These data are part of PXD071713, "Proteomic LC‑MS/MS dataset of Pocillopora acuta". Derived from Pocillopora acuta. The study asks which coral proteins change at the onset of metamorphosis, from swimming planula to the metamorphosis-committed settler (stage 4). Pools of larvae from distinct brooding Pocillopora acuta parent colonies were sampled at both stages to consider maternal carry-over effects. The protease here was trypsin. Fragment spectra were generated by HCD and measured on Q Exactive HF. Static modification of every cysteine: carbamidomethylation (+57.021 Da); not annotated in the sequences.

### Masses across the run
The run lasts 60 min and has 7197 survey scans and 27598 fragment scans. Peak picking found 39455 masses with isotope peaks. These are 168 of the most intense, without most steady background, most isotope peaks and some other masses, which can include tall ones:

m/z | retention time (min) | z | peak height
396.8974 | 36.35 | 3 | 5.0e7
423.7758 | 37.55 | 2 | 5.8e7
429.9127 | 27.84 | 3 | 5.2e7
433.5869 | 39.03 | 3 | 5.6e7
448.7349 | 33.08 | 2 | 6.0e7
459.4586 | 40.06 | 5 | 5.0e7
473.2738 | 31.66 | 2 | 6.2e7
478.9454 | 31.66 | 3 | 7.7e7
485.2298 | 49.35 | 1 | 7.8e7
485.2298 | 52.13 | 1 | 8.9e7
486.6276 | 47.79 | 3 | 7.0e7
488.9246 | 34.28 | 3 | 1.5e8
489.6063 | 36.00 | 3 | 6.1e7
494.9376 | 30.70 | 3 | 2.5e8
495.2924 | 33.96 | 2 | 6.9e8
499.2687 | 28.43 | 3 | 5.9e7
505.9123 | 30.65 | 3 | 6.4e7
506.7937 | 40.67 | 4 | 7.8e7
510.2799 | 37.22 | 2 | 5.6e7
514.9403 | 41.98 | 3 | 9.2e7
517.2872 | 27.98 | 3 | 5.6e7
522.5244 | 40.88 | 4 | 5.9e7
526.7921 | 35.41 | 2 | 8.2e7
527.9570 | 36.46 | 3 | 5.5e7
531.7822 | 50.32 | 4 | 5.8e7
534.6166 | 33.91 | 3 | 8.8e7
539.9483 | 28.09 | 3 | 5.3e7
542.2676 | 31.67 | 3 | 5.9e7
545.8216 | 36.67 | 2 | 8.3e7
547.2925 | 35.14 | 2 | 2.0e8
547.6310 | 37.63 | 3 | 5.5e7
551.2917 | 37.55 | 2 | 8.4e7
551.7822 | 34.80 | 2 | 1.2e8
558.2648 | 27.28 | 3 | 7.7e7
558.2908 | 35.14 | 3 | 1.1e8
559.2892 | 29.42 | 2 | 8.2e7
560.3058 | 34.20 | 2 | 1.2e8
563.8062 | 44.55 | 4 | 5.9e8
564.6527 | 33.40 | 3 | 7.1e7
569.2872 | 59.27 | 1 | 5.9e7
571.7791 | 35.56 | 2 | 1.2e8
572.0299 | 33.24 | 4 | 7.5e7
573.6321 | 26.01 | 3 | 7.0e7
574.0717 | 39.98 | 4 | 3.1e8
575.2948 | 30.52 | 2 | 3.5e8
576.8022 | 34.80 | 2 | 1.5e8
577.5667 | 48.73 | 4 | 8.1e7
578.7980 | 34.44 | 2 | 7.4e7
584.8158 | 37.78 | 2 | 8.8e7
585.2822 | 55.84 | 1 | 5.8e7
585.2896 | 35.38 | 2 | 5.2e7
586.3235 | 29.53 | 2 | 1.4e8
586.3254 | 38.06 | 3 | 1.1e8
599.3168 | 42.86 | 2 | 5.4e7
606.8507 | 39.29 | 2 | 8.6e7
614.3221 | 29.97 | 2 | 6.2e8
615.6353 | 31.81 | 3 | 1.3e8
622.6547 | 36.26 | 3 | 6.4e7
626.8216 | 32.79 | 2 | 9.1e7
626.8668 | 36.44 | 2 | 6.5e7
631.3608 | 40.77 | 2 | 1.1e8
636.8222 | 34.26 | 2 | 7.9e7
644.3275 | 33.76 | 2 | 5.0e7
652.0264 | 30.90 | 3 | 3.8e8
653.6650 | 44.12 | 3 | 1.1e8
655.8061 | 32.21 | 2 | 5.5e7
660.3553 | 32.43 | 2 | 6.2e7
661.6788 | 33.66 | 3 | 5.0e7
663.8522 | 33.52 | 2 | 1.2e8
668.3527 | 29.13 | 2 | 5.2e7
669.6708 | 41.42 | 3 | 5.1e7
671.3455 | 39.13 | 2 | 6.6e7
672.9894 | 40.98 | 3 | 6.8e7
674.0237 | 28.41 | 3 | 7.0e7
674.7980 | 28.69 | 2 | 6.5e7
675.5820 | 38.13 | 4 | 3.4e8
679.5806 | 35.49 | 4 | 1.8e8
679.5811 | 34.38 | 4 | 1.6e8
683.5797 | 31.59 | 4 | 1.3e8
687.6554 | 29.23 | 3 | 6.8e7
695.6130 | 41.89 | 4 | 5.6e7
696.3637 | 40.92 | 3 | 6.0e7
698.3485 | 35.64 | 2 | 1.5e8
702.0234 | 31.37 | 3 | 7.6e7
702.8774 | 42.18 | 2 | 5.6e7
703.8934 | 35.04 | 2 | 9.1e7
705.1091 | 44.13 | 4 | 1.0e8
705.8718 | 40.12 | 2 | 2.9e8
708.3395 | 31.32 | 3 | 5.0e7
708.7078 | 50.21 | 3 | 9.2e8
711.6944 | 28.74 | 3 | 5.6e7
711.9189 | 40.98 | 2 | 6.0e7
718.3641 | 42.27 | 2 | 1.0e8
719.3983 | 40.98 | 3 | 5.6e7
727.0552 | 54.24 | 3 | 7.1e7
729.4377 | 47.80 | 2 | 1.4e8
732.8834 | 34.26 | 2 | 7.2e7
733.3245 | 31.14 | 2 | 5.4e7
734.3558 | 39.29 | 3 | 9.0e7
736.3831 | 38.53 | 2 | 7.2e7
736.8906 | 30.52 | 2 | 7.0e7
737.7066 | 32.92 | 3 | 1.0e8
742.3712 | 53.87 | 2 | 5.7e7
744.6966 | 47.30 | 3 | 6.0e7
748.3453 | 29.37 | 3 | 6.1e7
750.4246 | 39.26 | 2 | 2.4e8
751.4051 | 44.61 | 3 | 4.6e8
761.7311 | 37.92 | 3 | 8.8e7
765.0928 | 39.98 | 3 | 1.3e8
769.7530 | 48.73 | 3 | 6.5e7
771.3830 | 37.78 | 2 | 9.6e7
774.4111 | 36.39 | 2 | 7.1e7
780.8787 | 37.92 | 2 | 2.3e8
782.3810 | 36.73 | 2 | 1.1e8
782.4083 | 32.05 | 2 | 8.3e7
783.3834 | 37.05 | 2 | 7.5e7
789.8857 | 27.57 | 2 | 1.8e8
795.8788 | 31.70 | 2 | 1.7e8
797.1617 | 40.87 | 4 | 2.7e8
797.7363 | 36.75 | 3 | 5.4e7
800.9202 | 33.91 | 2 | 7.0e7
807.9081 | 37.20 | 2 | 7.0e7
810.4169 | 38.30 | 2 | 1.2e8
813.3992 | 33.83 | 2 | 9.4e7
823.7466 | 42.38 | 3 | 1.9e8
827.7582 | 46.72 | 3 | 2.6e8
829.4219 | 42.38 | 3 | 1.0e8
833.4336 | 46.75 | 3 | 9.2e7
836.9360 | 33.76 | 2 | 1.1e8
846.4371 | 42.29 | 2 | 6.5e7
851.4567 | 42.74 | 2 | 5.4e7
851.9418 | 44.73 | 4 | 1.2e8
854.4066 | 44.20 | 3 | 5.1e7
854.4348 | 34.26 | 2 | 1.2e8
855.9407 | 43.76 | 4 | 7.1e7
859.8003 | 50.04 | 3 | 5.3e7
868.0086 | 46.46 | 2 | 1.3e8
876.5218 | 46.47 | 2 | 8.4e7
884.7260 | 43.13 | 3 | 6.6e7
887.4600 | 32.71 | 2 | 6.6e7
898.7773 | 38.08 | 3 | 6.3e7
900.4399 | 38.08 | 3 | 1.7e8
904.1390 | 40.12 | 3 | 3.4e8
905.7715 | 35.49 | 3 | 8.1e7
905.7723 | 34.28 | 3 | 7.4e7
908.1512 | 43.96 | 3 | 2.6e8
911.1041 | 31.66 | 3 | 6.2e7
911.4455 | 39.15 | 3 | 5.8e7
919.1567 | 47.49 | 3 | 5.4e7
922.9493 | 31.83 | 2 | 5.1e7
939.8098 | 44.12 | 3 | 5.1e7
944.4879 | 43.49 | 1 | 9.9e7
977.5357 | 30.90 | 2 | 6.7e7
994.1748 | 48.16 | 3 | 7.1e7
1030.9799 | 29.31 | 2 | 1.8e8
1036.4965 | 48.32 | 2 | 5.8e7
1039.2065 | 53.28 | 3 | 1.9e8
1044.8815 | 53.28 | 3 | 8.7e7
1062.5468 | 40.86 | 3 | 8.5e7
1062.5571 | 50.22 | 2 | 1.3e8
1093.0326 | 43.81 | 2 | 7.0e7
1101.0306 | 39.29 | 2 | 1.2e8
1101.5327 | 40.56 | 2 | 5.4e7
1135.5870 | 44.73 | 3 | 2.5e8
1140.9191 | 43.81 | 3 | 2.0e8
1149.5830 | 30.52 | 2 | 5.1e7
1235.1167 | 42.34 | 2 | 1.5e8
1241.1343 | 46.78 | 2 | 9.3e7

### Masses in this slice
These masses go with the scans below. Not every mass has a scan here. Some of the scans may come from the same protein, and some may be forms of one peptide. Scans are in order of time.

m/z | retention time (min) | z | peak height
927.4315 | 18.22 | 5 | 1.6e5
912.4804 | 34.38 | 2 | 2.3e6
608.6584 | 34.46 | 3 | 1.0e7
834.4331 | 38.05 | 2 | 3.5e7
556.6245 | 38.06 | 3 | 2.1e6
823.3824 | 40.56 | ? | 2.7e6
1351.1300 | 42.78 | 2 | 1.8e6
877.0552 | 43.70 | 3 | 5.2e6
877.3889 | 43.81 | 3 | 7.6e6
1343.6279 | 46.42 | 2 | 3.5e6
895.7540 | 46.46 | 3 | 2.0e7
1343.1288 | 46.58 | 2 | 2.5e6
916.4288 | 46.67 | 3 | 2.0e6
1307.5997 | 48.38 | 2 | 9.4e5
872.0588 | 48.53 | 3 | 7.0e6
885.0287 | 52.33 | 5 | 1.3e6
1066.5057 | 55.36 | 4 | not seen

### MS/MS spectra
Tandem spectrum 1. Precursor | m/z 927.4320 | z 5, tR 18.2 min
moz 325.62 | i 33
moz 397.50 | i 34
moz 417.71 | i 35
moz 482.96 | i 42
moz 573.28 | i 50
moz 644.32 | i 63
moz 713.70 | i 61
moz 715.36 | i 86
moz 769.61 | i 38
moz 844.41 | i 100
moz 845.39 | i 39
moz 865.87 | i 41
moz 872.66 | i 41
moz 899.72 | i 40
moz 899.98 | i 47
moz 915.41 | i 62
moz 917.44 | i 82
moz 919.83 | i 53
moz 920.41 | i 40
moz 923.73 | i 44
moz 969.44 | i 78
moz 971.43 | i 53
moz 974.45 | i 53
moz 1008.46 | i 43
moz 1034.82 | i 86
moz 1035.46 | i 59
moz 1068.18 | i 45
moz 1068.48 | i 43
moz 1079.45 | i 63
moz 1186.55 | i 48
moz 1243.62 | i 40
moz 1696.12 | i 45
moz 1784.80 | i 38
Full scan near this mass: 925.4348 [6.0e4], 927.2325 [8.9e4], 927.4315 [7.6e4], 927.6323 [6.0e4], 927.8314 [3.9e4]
Possible sequences: unassigned

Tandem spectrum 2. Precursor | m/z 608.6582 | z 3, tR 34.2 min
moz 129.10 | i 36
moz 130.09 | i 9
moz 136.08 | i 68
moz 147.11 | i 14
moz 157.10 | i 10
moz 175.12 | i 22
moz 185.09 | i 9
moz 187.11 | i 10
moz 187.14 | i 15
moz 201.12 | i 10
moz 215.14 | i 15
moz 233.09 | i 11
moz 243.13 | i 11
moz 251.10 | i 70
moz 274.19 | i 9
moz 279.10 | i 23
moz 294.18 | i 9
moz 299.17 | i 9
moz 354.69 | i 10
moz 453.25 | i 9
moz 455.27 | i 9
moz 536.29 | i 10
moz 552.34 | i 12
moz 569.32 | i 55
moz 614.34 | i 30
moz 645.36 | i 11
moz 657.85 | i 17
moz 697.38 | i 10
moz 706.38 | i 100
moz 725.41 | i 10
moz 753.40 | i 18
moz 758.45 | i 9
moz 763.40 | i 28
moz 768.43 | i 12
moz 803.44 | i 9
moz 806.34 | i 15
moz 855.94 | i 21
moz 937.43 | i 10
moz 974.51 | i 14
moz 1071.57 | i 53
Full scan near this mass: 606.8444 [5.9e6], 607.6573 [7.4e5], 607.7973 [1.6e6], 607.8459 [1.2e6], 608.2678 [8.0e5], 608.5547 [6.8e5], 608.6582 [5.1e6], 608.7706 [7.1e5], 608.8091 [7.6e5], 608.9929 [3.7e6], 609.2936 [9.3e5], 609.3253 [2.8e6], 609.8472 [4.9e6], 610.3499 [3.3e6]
Possible sequences:
1. RLGQNPSPSELEDLIR (prob. 0.90)
Marked peaks: 175.12 [y1], 299.17 [internal LGQ], 455.27 [b4], 536.29 [y9^2], 569.32 [b5], 645.36 [y5], 725.41 [a7], 753.40 [b7], 974.51 [y8], 1071.57 [y9]

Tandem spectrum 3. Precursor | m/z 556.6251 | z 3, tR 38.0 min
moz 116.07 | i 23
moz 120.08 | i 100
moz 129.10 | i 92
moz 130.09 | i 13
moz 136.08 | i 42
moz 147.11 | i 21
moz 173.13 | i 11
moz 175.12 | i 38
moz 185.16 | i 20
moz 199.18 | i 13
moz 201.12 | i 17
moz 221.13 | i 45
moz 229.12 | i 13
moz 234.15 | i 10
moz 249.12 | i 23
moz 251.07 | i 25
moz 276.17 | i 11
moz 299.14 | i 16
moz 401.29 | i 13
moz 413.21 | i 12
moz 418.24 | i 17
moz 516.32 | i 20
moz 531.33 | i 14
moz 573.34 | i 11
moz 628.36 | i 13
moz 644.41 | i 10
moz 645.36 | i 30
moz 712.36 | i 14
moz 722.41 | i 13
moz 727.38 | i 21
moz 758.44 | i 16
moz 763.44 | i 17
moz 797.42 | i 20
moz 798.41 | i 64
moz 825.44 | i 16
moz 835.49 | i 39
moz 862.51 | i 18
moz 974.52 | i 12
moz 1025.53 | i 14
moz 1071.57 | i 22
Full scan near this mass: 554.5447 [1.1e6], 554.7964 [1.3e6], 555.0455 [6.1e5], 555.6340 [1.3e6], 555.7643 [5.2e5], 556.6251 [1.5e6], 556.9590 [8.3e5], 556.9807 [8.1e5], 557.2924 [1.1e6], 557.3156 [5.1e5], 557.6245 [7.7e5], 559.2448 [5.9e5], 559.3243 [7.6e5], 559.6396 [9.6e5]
Relative to scan 2, the neutral mass is about 156.10 Da lighter. Recurring here: scan 2's y1, y5, y8 and y9. Shifted by that mass: scan 2's b5 to 413.21 (b4 here).
Possible sequences:
1. LGQNPSPSELEDLIR (prob. 0.99)
Marked peaks: 175.12 [y1], 401.29 [y3], 413.21 [b4], 516.32 [y4], 645.36 [y5], 758.44 [y6], 974.52 [y8], 1071.57 [y9]

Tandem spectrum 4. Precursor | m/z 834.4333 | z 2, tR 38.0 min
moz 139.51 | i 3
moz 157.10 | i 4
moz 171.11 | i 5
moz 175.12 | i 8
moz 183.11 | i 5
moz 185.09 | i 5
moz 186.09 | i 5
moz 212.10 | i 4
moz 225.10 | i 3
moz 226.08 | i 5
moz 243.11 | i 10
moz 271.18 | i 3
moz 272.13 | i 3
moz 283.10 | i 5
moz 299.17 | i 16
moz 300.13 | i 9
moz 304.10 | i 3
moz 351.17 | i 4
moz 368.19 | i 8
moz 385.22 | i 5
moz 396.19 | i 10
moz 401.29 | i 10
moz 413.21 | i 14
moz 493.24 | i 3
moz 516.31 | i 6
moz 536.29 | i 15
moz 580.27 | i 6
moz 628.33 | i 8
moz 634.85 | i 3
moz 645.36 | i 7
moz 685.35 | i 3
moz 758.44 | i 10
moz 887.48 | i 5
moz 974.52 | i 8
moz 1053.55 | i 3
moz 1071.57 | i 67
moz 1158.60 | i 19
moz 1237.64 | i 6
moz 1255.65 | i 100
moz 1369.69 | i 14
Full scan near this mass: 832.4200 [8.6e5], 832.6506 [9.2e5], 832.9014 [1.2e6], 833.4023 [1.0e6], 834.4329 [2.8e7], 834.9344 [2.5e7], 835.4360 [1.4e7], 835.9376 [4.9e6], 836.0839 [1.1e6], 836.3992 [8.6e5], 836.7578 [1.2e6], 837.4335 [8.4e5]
The same neutral mass as scan 3, at another charge and at about the same time. The peaks in common include scan 3's b4, y1, y3, y4, y5, y6, y8 and y9.
Possible sequences:
1. LGQNPSPSELEDLIR (prob. 0.99)
Marked peaks: 157.10 [internal PS-CO], 171.11 [b2], 175.12 [y1], 185.09 [internal PS], 186.09 [internal GQ], 212.10 [internal NP], 243.11 [internal QN], 271.18 [a3], 299.17 [b3], 300.13 [internal GQN], 385.22 [a4], 396.19 [b4-NH3], 401.29 [y3], 413.21 [b4], 493.24 [b5-NH3], 516.31 [y4], 536.29 [y9^2], 580.27 [b6-NH3], 628.33 [y11^2], 645.36 [y5], 685.35 [y12^2], 758.44 [y6], 887.48 [y7], 974.52 [y8], 1053.55 [y9-H2O], 1071.57 [y9], 1158.60 [y10], 1237.64 [y11-H2O], 1255.65 [y11], 1369.69 [y12]

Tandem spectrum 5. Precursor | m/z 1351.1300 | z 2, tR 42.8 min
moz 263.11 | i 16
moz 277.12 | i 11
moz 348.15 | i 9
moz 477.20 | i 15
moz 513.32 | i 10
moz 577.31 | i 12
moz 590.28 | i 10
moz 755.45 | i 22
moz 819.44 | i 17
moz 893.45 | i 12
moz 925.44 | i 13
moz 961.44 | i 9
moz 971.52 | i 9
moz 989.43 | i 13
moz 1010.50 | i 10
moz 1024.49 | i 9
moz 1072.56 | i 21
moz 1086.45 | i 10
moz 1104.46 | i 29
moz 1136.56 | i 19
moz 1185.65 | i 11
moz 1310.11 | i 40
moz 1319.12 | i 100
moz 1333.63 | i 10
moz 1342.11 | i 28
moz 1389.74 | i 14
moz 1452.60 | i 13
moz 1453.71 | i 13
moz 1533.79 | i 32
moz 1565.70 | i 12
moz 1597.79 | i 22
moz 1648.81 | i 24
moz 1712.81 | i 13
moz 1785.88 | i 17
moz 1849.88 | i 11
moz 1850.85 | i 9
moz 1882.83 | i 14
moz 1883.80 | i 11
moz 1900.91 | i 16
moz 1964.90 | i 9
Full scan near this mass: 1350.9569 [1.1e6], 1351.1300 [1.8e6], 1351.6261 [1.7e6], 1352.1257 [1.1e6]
Possible sequences:
1. EAFELFDHDGSGFITTDEIGVVM(ox)R (prob. 0.90)
Marked peaks: 348.15 [b3], 477.20 [b4], 513.32 [y5-CH4SO], 577.31 [y5], 590.28 [b5], 755.45 [y7-CH4SO], 819.44 [y7], 893.45 [y17-CH4SO^2], 925.44 [y17^2], 961.44 [a8], 971.52 [y9-CH4SO], 989.43 [b8], 1072.56 [y10-CH4SO], 1086.45 [b9-H2O], 1104.46 [b9], 1136.56 [y10], 1185.65 [y11-CH4SO], 1319.12 [prec-CH4SO^2], 1342.11 [prec-H2O^2], 1389.74 [y13-CH4SO], 1452.60 [b13], 1533.79 [y15-CH4SO], 1565.70 [b14], 1597.79 [y15], 1712.81 [y16], 1785.88 [y17-CH4SO], 1849.88 [y17], 1882.83 [b17], 1900.91 [y18-CH4SO], 1964.90 [y18]

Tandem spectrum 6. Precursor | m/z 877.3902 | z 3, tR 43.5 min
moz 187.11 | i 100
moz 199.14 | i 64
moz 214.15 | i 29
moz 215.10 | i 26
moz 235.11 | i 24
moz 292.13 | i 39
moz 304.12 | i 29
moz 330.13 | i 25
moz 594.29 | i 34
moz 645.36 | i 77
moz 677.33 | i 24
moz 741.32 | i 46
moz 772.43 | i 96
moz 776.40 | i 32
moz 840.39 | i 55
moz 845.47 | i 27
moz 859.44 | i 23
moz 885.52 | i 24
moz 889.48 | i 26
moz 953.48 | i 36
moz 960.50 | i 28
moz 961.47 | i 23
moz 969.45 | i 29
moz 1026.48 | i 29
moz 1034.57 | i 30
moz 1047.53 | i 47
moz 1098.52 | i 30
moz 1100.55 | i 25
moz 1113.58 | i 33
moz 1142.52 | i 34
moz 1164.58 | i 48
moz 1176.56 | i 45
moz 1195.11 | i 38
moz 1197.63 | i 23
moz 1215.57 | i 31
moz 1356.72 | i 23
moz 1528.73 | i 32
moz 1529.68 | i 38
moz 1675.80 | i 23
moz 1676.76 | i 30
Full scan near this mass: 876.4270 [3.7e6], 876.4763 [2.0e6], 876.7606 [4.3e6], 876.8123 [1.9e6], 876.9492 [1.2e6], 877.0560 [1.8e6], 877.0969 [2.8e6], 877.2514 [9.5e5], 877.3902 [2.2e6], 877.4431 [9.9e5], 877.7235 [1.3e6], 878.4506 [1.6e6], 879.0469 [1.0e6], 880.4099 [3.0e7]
Possible sequences:
1. DVDADNSGHIDFNEFLVM(ox)MSQTK at M+1 (prob. 0.75)
2. DVDADNSGHIDFNEFLVMM(ox)SQTK at M+1 (prob. 0.05)
Marked peaks for the leading candidate: 187.11 [a2], 215.10 [b2], 330.13 [b3], 594.29 [y5], 677.33 [y6-CH4SO], 741.32 [y6], 776.40 [y7-CH4SO], 840.39 [y7], 889.48 [y8-CH4SO], 953.48 [y8], 1100.55 [y9]

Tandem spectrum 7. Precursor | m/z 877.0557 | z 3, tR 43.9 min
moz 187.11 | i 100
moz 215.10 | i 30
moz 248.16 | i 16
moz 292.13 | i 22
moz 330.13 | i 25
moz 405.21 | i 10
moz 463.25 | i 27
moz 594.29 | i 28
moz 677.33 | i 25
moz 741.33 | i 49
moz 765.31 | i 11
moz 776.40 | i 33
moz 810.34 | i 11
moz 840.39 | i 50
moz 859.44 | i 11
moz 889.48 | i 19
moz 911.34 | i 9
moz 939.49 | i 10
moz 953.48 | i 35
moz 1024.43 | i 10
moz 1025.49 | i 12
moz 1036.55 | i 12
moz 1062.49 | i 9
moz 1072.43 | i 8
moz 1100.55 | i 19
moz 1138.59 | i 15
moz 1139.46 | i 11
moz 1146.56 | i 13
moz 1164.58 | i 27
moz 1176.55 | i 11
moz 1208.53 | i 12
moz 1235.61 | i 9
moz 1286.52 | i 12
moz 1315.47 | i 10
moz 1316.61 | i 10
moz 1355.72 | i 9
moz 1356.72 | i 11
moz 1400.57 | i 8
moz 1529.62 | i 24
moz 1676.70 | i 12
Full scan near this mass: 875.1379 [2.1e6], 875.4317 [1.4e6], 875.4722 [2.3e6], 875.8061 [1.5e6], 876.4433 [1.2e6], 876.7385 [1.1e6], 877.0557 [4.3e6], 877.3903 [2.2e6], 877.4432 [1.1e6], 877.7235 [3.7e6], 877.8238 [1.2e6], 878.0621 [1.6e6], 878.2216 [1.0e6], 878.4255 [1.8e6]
Possible sequences:
1. DVDADNSGHIDFNEFLVM(ox)MSQTK (prob. 0.90)
2. DVDADNSGHIDFNEFLVMM(ox)SQTK (prob. 0.05)
Marked peaks for the leading candidate: 187.11 [a2], 215.10 [b2], 248.16 [y2], 330.13 [b3], 463.25 [y4], 594.29 [y5], 677.33 [y6-CH4SO], 741.33 [y6], 765.31 [b14^2], 776.40 [y7-CH4SO], 840.39 [y7], 889.48 [y8-CH4SO], 911.34 [b9], 953.48 [y8], 1024.43 [b10], 1036.55 [y9-CH4SO], 1100.55 [y9], 1139.46 [b11], 1286.52 [b12], 1400.57 [b13], 1529.62 [b14], 1676.70 [b15]

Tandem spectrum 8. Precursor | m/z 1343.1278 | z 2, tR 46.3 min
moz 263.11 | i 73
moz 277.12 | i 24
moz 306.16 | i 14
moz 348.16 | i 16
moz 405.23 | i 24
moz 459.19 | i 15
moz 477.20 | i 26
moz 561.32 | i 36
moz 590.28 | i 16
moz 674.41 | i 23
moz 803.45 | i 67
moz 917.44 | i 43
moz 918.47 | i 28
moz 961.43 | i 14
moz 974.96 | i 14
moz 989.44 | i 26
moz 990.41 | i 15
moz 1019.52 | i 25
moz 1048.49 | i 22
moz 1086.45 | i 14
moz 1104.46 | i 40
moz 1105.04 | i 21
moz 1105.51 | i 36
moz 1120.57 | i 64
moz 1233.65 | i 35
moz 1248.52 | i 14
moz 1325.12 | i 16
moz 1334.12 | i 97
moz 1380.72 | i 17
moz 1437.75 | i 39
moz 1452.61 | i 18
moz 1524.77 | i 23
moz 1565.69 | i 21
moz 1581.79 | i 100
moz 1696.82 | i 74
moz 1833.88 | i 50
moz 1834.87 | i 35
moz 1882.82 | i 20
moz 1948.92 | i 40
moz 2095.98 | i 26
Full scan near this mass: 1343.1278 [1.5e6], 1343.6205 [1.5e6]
Against scan 5, this peptide measures about 16.00 Da lighter. Recurring here: scan 5's b3, b4, b5, b8, b9, b13, b14 and b17. Moved by the same mass: that scan's y5 to 561.32, y7 to 803.45, y10 to 1120.57, y15 to 1581.79, y16 to 1696.82.
Possible sequences:
1. EAFELFDHDGSGFITTDEIGVVMR (prob. 0.99)
Marked peaks: 277.12 [internal FE], 306.16 [y2], 348.16 [b3], 405.23 [y3], 459.19 [b4-H2O], 477.20 [b4], 561.32 [y5], 590.28 [b5], 674.41 [y6], 803.45 [y7], 917.44 [y17^2], 918.47 [y8], 974.96 [y18^2], 989.44 [b8], 1019.52 [y9], 1048.49 [y19^2], 1086.45 [b9-H2O], 1104.46 [b9], 1105.04 [y20^2], 1120.57 [y10], 1233.65 [y11], 1248.52 [b11], 1334.12 [prec-H2O^2], 1380.72 [y12], 1437.75 [y13], 1452.61 [b13], 1524.77 [y14], 1565.69 [b14], 1581.79 [y15], 1696.82 [y16], 1833.88 [y17], 1882.82 [b17], 1948.92 [y18], 2095.98 [y19]

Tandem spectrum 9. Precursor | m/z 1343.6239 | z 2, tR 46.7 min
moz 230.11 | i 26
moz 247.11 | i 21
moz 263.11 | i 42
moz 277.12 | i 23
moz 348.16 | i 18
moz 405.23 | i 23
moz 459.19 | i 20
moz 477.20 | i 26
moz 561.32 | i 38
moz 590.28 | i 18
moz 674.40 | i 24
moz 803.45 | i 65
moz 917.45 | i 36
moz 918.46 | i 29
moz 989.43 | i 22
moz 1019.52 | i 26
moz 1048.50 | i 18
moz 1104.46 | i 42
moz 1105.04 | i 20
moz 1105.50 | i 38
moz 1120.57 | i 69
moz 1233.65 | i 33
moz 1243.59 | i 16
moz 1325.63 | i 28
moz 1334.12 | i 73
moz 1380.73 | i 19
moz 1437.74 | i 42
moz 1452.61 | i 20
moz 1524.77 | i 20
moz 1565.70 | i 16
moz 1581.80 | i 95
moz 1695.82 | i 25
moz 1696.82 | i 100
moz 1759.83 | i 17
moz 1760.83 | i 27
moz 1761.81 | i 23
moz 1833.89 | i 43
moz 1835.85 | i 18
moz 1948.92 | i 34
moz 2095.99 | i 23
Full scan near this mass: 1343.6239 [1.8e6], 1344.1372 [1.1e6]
Possible sequences:
1. EAFELFDHDGSGFITTDEIGVVMR at M+1 (prob. 0.99)
Marked peaks: 277.12 [internal FE], 348.16 [b3], 405.23 [y3], 459.19 [b4-H2O], 477.20 [b4], 561.32 [y5], 590.28 [b5], 674.40 [y6], 803.45 [y7], 917.45 [y17^2], 918.46 [y8], 989.43 [b8], 1019.52 [y9], 1048.50 [y19^2], 1104.46 [b9], 1105.04 [y20^2], 1120.57 [y10], 1233.65 [y11], 1334.12 [prec-H2O^2], 1380.73 [y12], 1437.74 [y13], 1452.61 [b13], 1524.77 [y14], 1565.70 [b14], 1581.80 [y15], 1696.82 [y16], 1833.89 [y17], 1948.92 [y18], 2095.99 [y19]

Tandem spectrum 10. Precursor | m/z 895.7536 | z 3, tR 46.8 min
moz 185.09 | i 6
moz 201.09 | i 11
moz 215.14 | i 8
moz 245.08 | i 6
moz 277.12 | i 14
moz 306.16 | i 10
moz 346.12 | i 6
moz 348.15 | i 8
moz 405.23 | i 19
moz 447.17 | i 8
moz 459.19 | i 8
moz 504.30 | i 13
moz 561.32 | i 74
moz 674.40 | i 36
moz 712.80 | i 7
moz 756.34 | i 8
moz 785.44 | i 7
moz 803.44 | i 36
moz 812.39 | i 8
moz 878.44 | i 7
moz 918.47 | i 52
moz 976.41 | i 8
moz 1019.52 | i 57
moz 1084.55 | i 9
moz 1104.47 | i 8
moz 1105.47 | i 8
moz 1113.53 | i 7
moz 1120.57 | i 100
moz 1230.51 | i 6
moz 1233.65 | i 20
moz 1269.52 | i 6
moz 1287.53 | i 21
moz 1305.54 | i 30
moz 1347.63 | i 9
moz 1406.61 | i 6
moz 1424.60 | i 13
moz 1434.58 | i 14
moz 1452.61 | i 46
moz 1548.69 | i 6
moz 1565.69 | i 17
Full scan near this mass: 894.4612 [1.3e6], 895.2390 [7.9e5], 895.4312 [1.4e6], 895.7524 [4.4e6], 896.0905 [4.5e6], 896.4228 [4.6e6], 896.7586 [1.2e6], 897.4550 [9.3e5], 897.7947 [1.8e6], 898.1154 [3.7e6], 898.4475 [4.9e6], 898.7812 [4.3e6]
The same neutral mass as scan 8, in a different charge state. Shared peaks include that scan's y3, y5, y6, y7, y8, y9, y10 and y11.
Possible sequences:
1. EAFELFDHDGSGFITTDEIGVVMR (prob. 0.99)
Marked peaks: 201.09 [b2], 215.14 [internal IT], 245.08 [internal DE], 277.12 [internal FE], 306.16 [y2], 346.12 [internal TDE], 348.15 [b3], 405.23 [y3], 447.17 [internal TTDE], 459.19 [b4-H2O], 504.30 [y4], 561.32 [y5], 674.40 [y6], 785.44 [y7-H2O], 803.44 [y7], 918.47 [y8], 1019.52 [y9], 1104.47 [b9], 1105.47 [b9 iso1], 1120.57 [y10], 1230.51 [b11-H2O], 1233.65 [y11], 1287.53 [b12-H2O], 1305.54 [b12], 1424.60 [a13], 1434.58 [b13-H2O], 1452.61 [b13], 1565.69 [b14]

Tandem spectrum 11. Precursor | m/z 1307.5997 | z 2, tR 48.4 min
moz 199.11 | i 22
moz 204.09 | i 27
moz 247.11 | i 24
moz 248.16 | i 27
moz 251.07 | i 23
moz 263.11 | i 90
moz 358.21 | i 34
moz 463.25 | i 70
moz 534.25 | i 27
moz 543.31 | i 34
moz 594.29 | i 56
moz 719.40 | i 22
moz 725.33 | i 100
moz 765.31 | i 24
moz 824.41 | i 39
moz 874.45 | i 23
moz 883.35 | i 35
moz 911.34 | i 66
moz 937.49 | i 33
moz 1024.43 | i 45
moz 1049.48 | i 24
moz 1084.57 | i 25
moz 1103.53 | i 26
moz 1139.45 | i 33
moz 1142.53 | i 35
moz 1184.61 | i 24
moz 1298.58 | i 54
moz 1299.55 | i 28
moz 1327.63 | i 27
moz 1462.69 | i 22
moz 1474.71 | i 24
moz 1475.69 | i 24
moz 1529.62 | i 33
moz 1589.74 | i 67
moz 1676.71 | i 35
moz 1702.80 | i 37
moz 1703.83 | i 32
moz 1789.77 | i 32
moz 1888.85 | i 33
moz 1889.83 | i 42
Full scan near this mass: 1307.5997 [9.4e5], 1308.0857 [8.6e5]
Possible sequences:
1. DVDADNSGHIDFNEFLVMMSQTK at M+1 (prob. 0.90)
Marked peaks: 248.16 [y2], 263.11 [internal DF], 358.21 [y3-H2O], 463.25 [y4], 594.29 [y5], 725.33 [y6], 765.31 [b14^2], 824.41 [y7], 911.34 [b9], 937.49 [y8], 1024.43 [b10], 1049.48 [y18^2], 1084.57 [y9], 1139.45 [b11], 1142.53 [y20^2], 1298.58 [prec-NH3^2], 1327.63 [y11], 1474.71 [y12], 1529.62 [b14], 1589.74 [y13], 1676.71 [b15], 1702.80 [y14], 1789.77 [b16], 1888.85 [b17]

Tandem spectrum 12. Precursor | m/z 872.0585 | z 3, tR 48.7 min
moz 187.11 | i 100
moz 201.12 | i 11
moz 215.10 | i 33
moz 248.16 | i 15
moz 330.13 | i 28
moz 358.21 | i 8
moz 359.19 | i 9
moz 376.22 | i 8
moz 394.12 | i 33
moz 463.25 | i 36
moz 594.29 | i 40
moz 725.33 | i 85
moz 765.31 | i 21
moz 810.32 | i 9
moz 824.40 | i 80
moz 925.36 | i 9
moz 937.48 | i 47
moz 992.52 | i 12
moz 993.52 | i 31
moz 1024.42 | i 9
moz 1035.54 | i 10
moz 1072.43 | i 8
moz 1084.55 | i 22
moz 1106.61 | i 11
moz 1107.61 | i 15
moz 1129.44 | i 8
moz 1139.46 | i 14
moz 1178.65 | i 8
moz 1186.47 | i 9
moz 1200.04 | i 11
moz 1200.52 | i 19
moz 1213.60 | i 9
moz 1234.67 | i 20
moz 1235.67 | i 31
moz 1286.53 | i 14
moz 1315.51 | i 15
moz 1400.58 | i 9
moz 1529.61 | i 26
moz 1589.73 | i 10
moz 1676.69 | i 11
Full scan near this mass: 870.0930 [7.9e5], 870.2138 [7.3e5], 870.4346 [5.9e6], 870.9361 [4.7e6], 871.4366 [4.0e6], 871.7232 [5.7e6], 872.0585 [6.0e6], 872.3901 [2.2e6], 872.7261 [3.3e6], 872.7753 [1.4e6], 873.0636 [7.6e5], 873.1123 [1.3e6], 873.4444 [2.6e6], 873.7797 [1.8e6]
Possible sequences:
1. DVDADNSGHIDFNEFLVMMSQTK at M+1 (prob. 0.99)
Marked peaks: 187.11 [a2], 215.10 [b2], 248.16 [y2], 330.13 [b3], 359.19 [y3-NH3], 376.22 [y3], 463.25 [y4], 594.29 [y5], 725.33 [y6], 765.31 [b14^2], 824.40 [y7], 937.48 [y8], 1084.55 [y9], 1139.46 [b11], 1200.04 [y21^2], 1213.60 [y10], 1286.53 [b12], 1400.58 [b13], 1529.61 [b14], 1589.73 [y13], 1676.69 [b15]

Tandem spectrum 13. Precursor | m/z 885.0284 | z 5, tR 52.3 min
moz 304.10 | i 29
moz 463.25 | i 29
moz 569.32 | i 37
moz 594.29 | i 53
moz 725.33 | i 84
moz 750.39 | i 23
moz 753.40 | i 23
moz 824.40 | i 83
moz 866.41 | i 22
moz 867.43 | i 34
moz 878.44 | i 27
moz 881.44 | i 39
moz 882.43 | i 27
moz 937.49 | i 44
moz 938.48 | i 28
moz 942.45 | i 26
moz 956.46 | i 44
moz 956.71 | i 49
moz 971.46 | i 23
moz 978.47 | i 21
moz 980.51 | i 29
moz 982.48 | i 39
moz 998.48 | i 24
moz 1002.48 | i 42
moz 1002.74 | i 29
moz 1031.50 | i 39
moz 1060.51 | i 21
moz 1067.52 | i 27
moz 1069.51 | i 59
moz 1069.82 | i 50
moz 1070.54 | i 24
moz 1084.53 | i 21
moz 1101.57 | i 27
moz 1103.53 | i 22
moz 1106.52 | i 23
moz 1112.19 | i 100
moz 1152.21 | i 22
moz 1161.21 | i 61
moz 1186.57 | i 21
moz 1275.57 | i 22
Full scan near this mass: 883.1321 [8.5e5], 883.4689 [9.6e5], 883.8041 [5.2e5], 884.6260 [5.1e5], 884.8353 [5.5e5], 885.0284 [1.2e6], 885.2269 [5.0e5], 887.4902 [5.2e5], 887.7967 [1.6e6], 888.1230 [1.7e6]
Possible sequences:
1. RLGQNPSPSELEDLIRDVDADNSGHIDFNEFLVMMSQTK at M+3 (prob. 0.50)
Marked peaks: 463.25 [y4], 569.32 [b5], 594.29 [y5], 725.33 [y6], 753.40 [b7], 824.40 [y7], 937.49 [b9], 1067.52 [y9-NH3], 1112.19 [b30^3], 1161.21 [b31^3]

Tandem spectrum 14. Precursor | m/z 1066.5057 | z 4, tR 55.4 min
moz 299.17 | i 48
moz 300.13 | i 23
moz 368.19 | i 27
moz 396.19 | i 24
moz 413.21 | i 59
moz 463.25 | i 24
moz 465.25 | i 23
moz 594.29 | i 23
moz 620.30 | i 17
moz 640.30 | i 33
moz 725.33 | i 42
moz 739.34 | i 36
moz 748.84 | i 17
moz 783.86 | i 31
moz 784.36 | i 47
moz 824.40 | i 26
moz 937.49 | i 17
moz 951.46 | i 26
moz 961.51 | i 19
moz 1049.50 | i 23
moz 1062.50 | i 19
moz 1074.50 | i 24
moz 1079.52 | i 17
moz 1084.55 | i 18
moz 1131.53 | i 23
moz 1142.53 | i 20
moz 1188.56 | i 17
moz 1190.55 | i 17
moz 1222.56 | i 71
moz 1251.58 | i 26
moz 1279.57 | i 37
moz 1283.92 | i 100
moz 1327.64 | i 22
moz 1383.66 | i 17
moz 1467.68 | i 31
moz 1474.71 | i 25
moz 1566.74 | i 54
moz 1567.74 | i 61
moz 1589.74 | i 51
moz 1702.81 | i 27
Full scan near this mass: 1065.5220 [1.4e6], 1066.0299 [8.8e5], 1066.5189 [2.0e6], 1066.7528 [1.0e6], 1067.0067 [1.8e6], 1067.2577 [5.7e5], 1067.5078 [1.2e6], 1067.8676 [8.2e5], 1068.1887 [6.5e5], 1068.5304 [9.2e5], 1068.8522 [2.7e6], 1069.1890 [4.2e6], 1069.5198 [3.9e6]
Possible sequences:
1. LGQNPSPSELEDLIRDVDADNSGHIDFNEFLVMMSQTK at M+1 (prob. 0.85)
Marked peaks: 299.17 [b3], 300.13 [internal GQN], 396.19 [b4-NH3], 413.21 [b4], 463.25 [y4], 594.29 [y5], 725.33 [y6], 824.40 [y7], 937.49 [y8], 1049.50 [y18^2], 1074.50 [b20-NH3^2], 1084.55 [y9], 1131.53 [b21-NH3^2], 1142.53 [y20^2], 1222.56 [y32^3], 1251.58 [y33^3], 1283.92 [y34^3], 1327.64 [y11], 1383.66 [y37^3], 1474.71 [y12], 1589.74 [y13], 1702.81 [y14]

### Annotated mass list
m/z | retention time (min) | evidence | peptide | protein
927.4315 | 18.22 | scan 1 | unknown | -
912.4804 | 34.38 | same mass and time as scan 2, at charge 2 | RLGQNPSPSELEDLIR | EF-hand domain-containing protein (A0A3M6URJ8)
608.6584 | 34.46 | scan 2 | RLGQNPSPSELEDLIR | EF-hand domain-containing protein (A0A3M6URJ8)
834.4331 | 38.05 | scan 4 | LGQNPSPSELEDLIR | EF-hand domain-containing protein (A0A3M6URJ8)
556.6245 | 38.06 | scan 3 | LGQNPSPSELEDLIR | EF-hand domain-containing protein (A0A3M6URJ8)
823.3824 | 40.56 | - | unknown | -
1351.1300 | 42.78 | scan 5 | EAFELFDHDGSGFITTDEIGVVM(ox)R | EF-hand domain-containing protein (A0A3M6URJ8)
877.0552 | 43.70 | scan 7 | DVDADNSGHIDFNEFLVM(ox)MSQTK (site uncertain) | EF-hand domain-containing protein (A0A3M6URJ8)
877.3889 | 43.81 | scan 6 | DVDADNSGHIDFNEFLVM(ox)MSQTK at M+1 (site uncertain) | EF-hand domain-containing protein (A0A3M6URJ8)
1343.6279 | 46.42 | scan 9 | EAFELFDHDGSGFITTDEIGVVMR at M+1 | EF-hand domain-containing protein (A0A3M6URJ8)
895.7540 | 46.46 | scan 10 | EAFELFDHDGSGFITTDEIGVVMR | EF-hand domain-containing protein (A0A3M6URJ8)
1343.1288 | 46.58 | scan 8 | EAFELFDHDGSGFITTDEIGVVMR | EF-hand domain-containing protein (A0A3M6URJ8)
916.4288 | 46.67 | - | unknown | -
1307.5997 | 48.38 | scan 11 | DVDADNSGHIDFNEFLVMMSQTK at M+1 | EF-hand domain-containing protein (A0A3M6URJ8)
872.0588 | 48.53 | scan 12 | DVDADNSGHIDFNEFLVMMSQTK at M+1 | EF-hand domain-containing protein (A0A3M6URJ8)
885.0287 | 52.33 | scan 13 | RLGQNPSPSELEDLIRDVDADNSGHIDFNEFLVMMSQTK at M+3 (uncertain) | EF-hand domain-containing protein (A0A3M6URJ8), if the peptide is right
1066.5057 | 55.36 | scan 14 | LGQNPSPSELEDLIRDVDADNSGHIDFNEFLVMMSQTK at M+1 | EF-hand domain-containing protein (A0A3M6URJ8)

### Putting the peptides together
- Scans 2, 3, 4, 5, 6, 7, 8, 9, 10, 11, 12 and 14: 5 peptides of EF-hand domain-containing protein (pdam_00011430, A0A3M6URJ8, Pocillopora damicornis). These scans cover residues 63-125 of its 312 residues. Scan 13 may belong here too.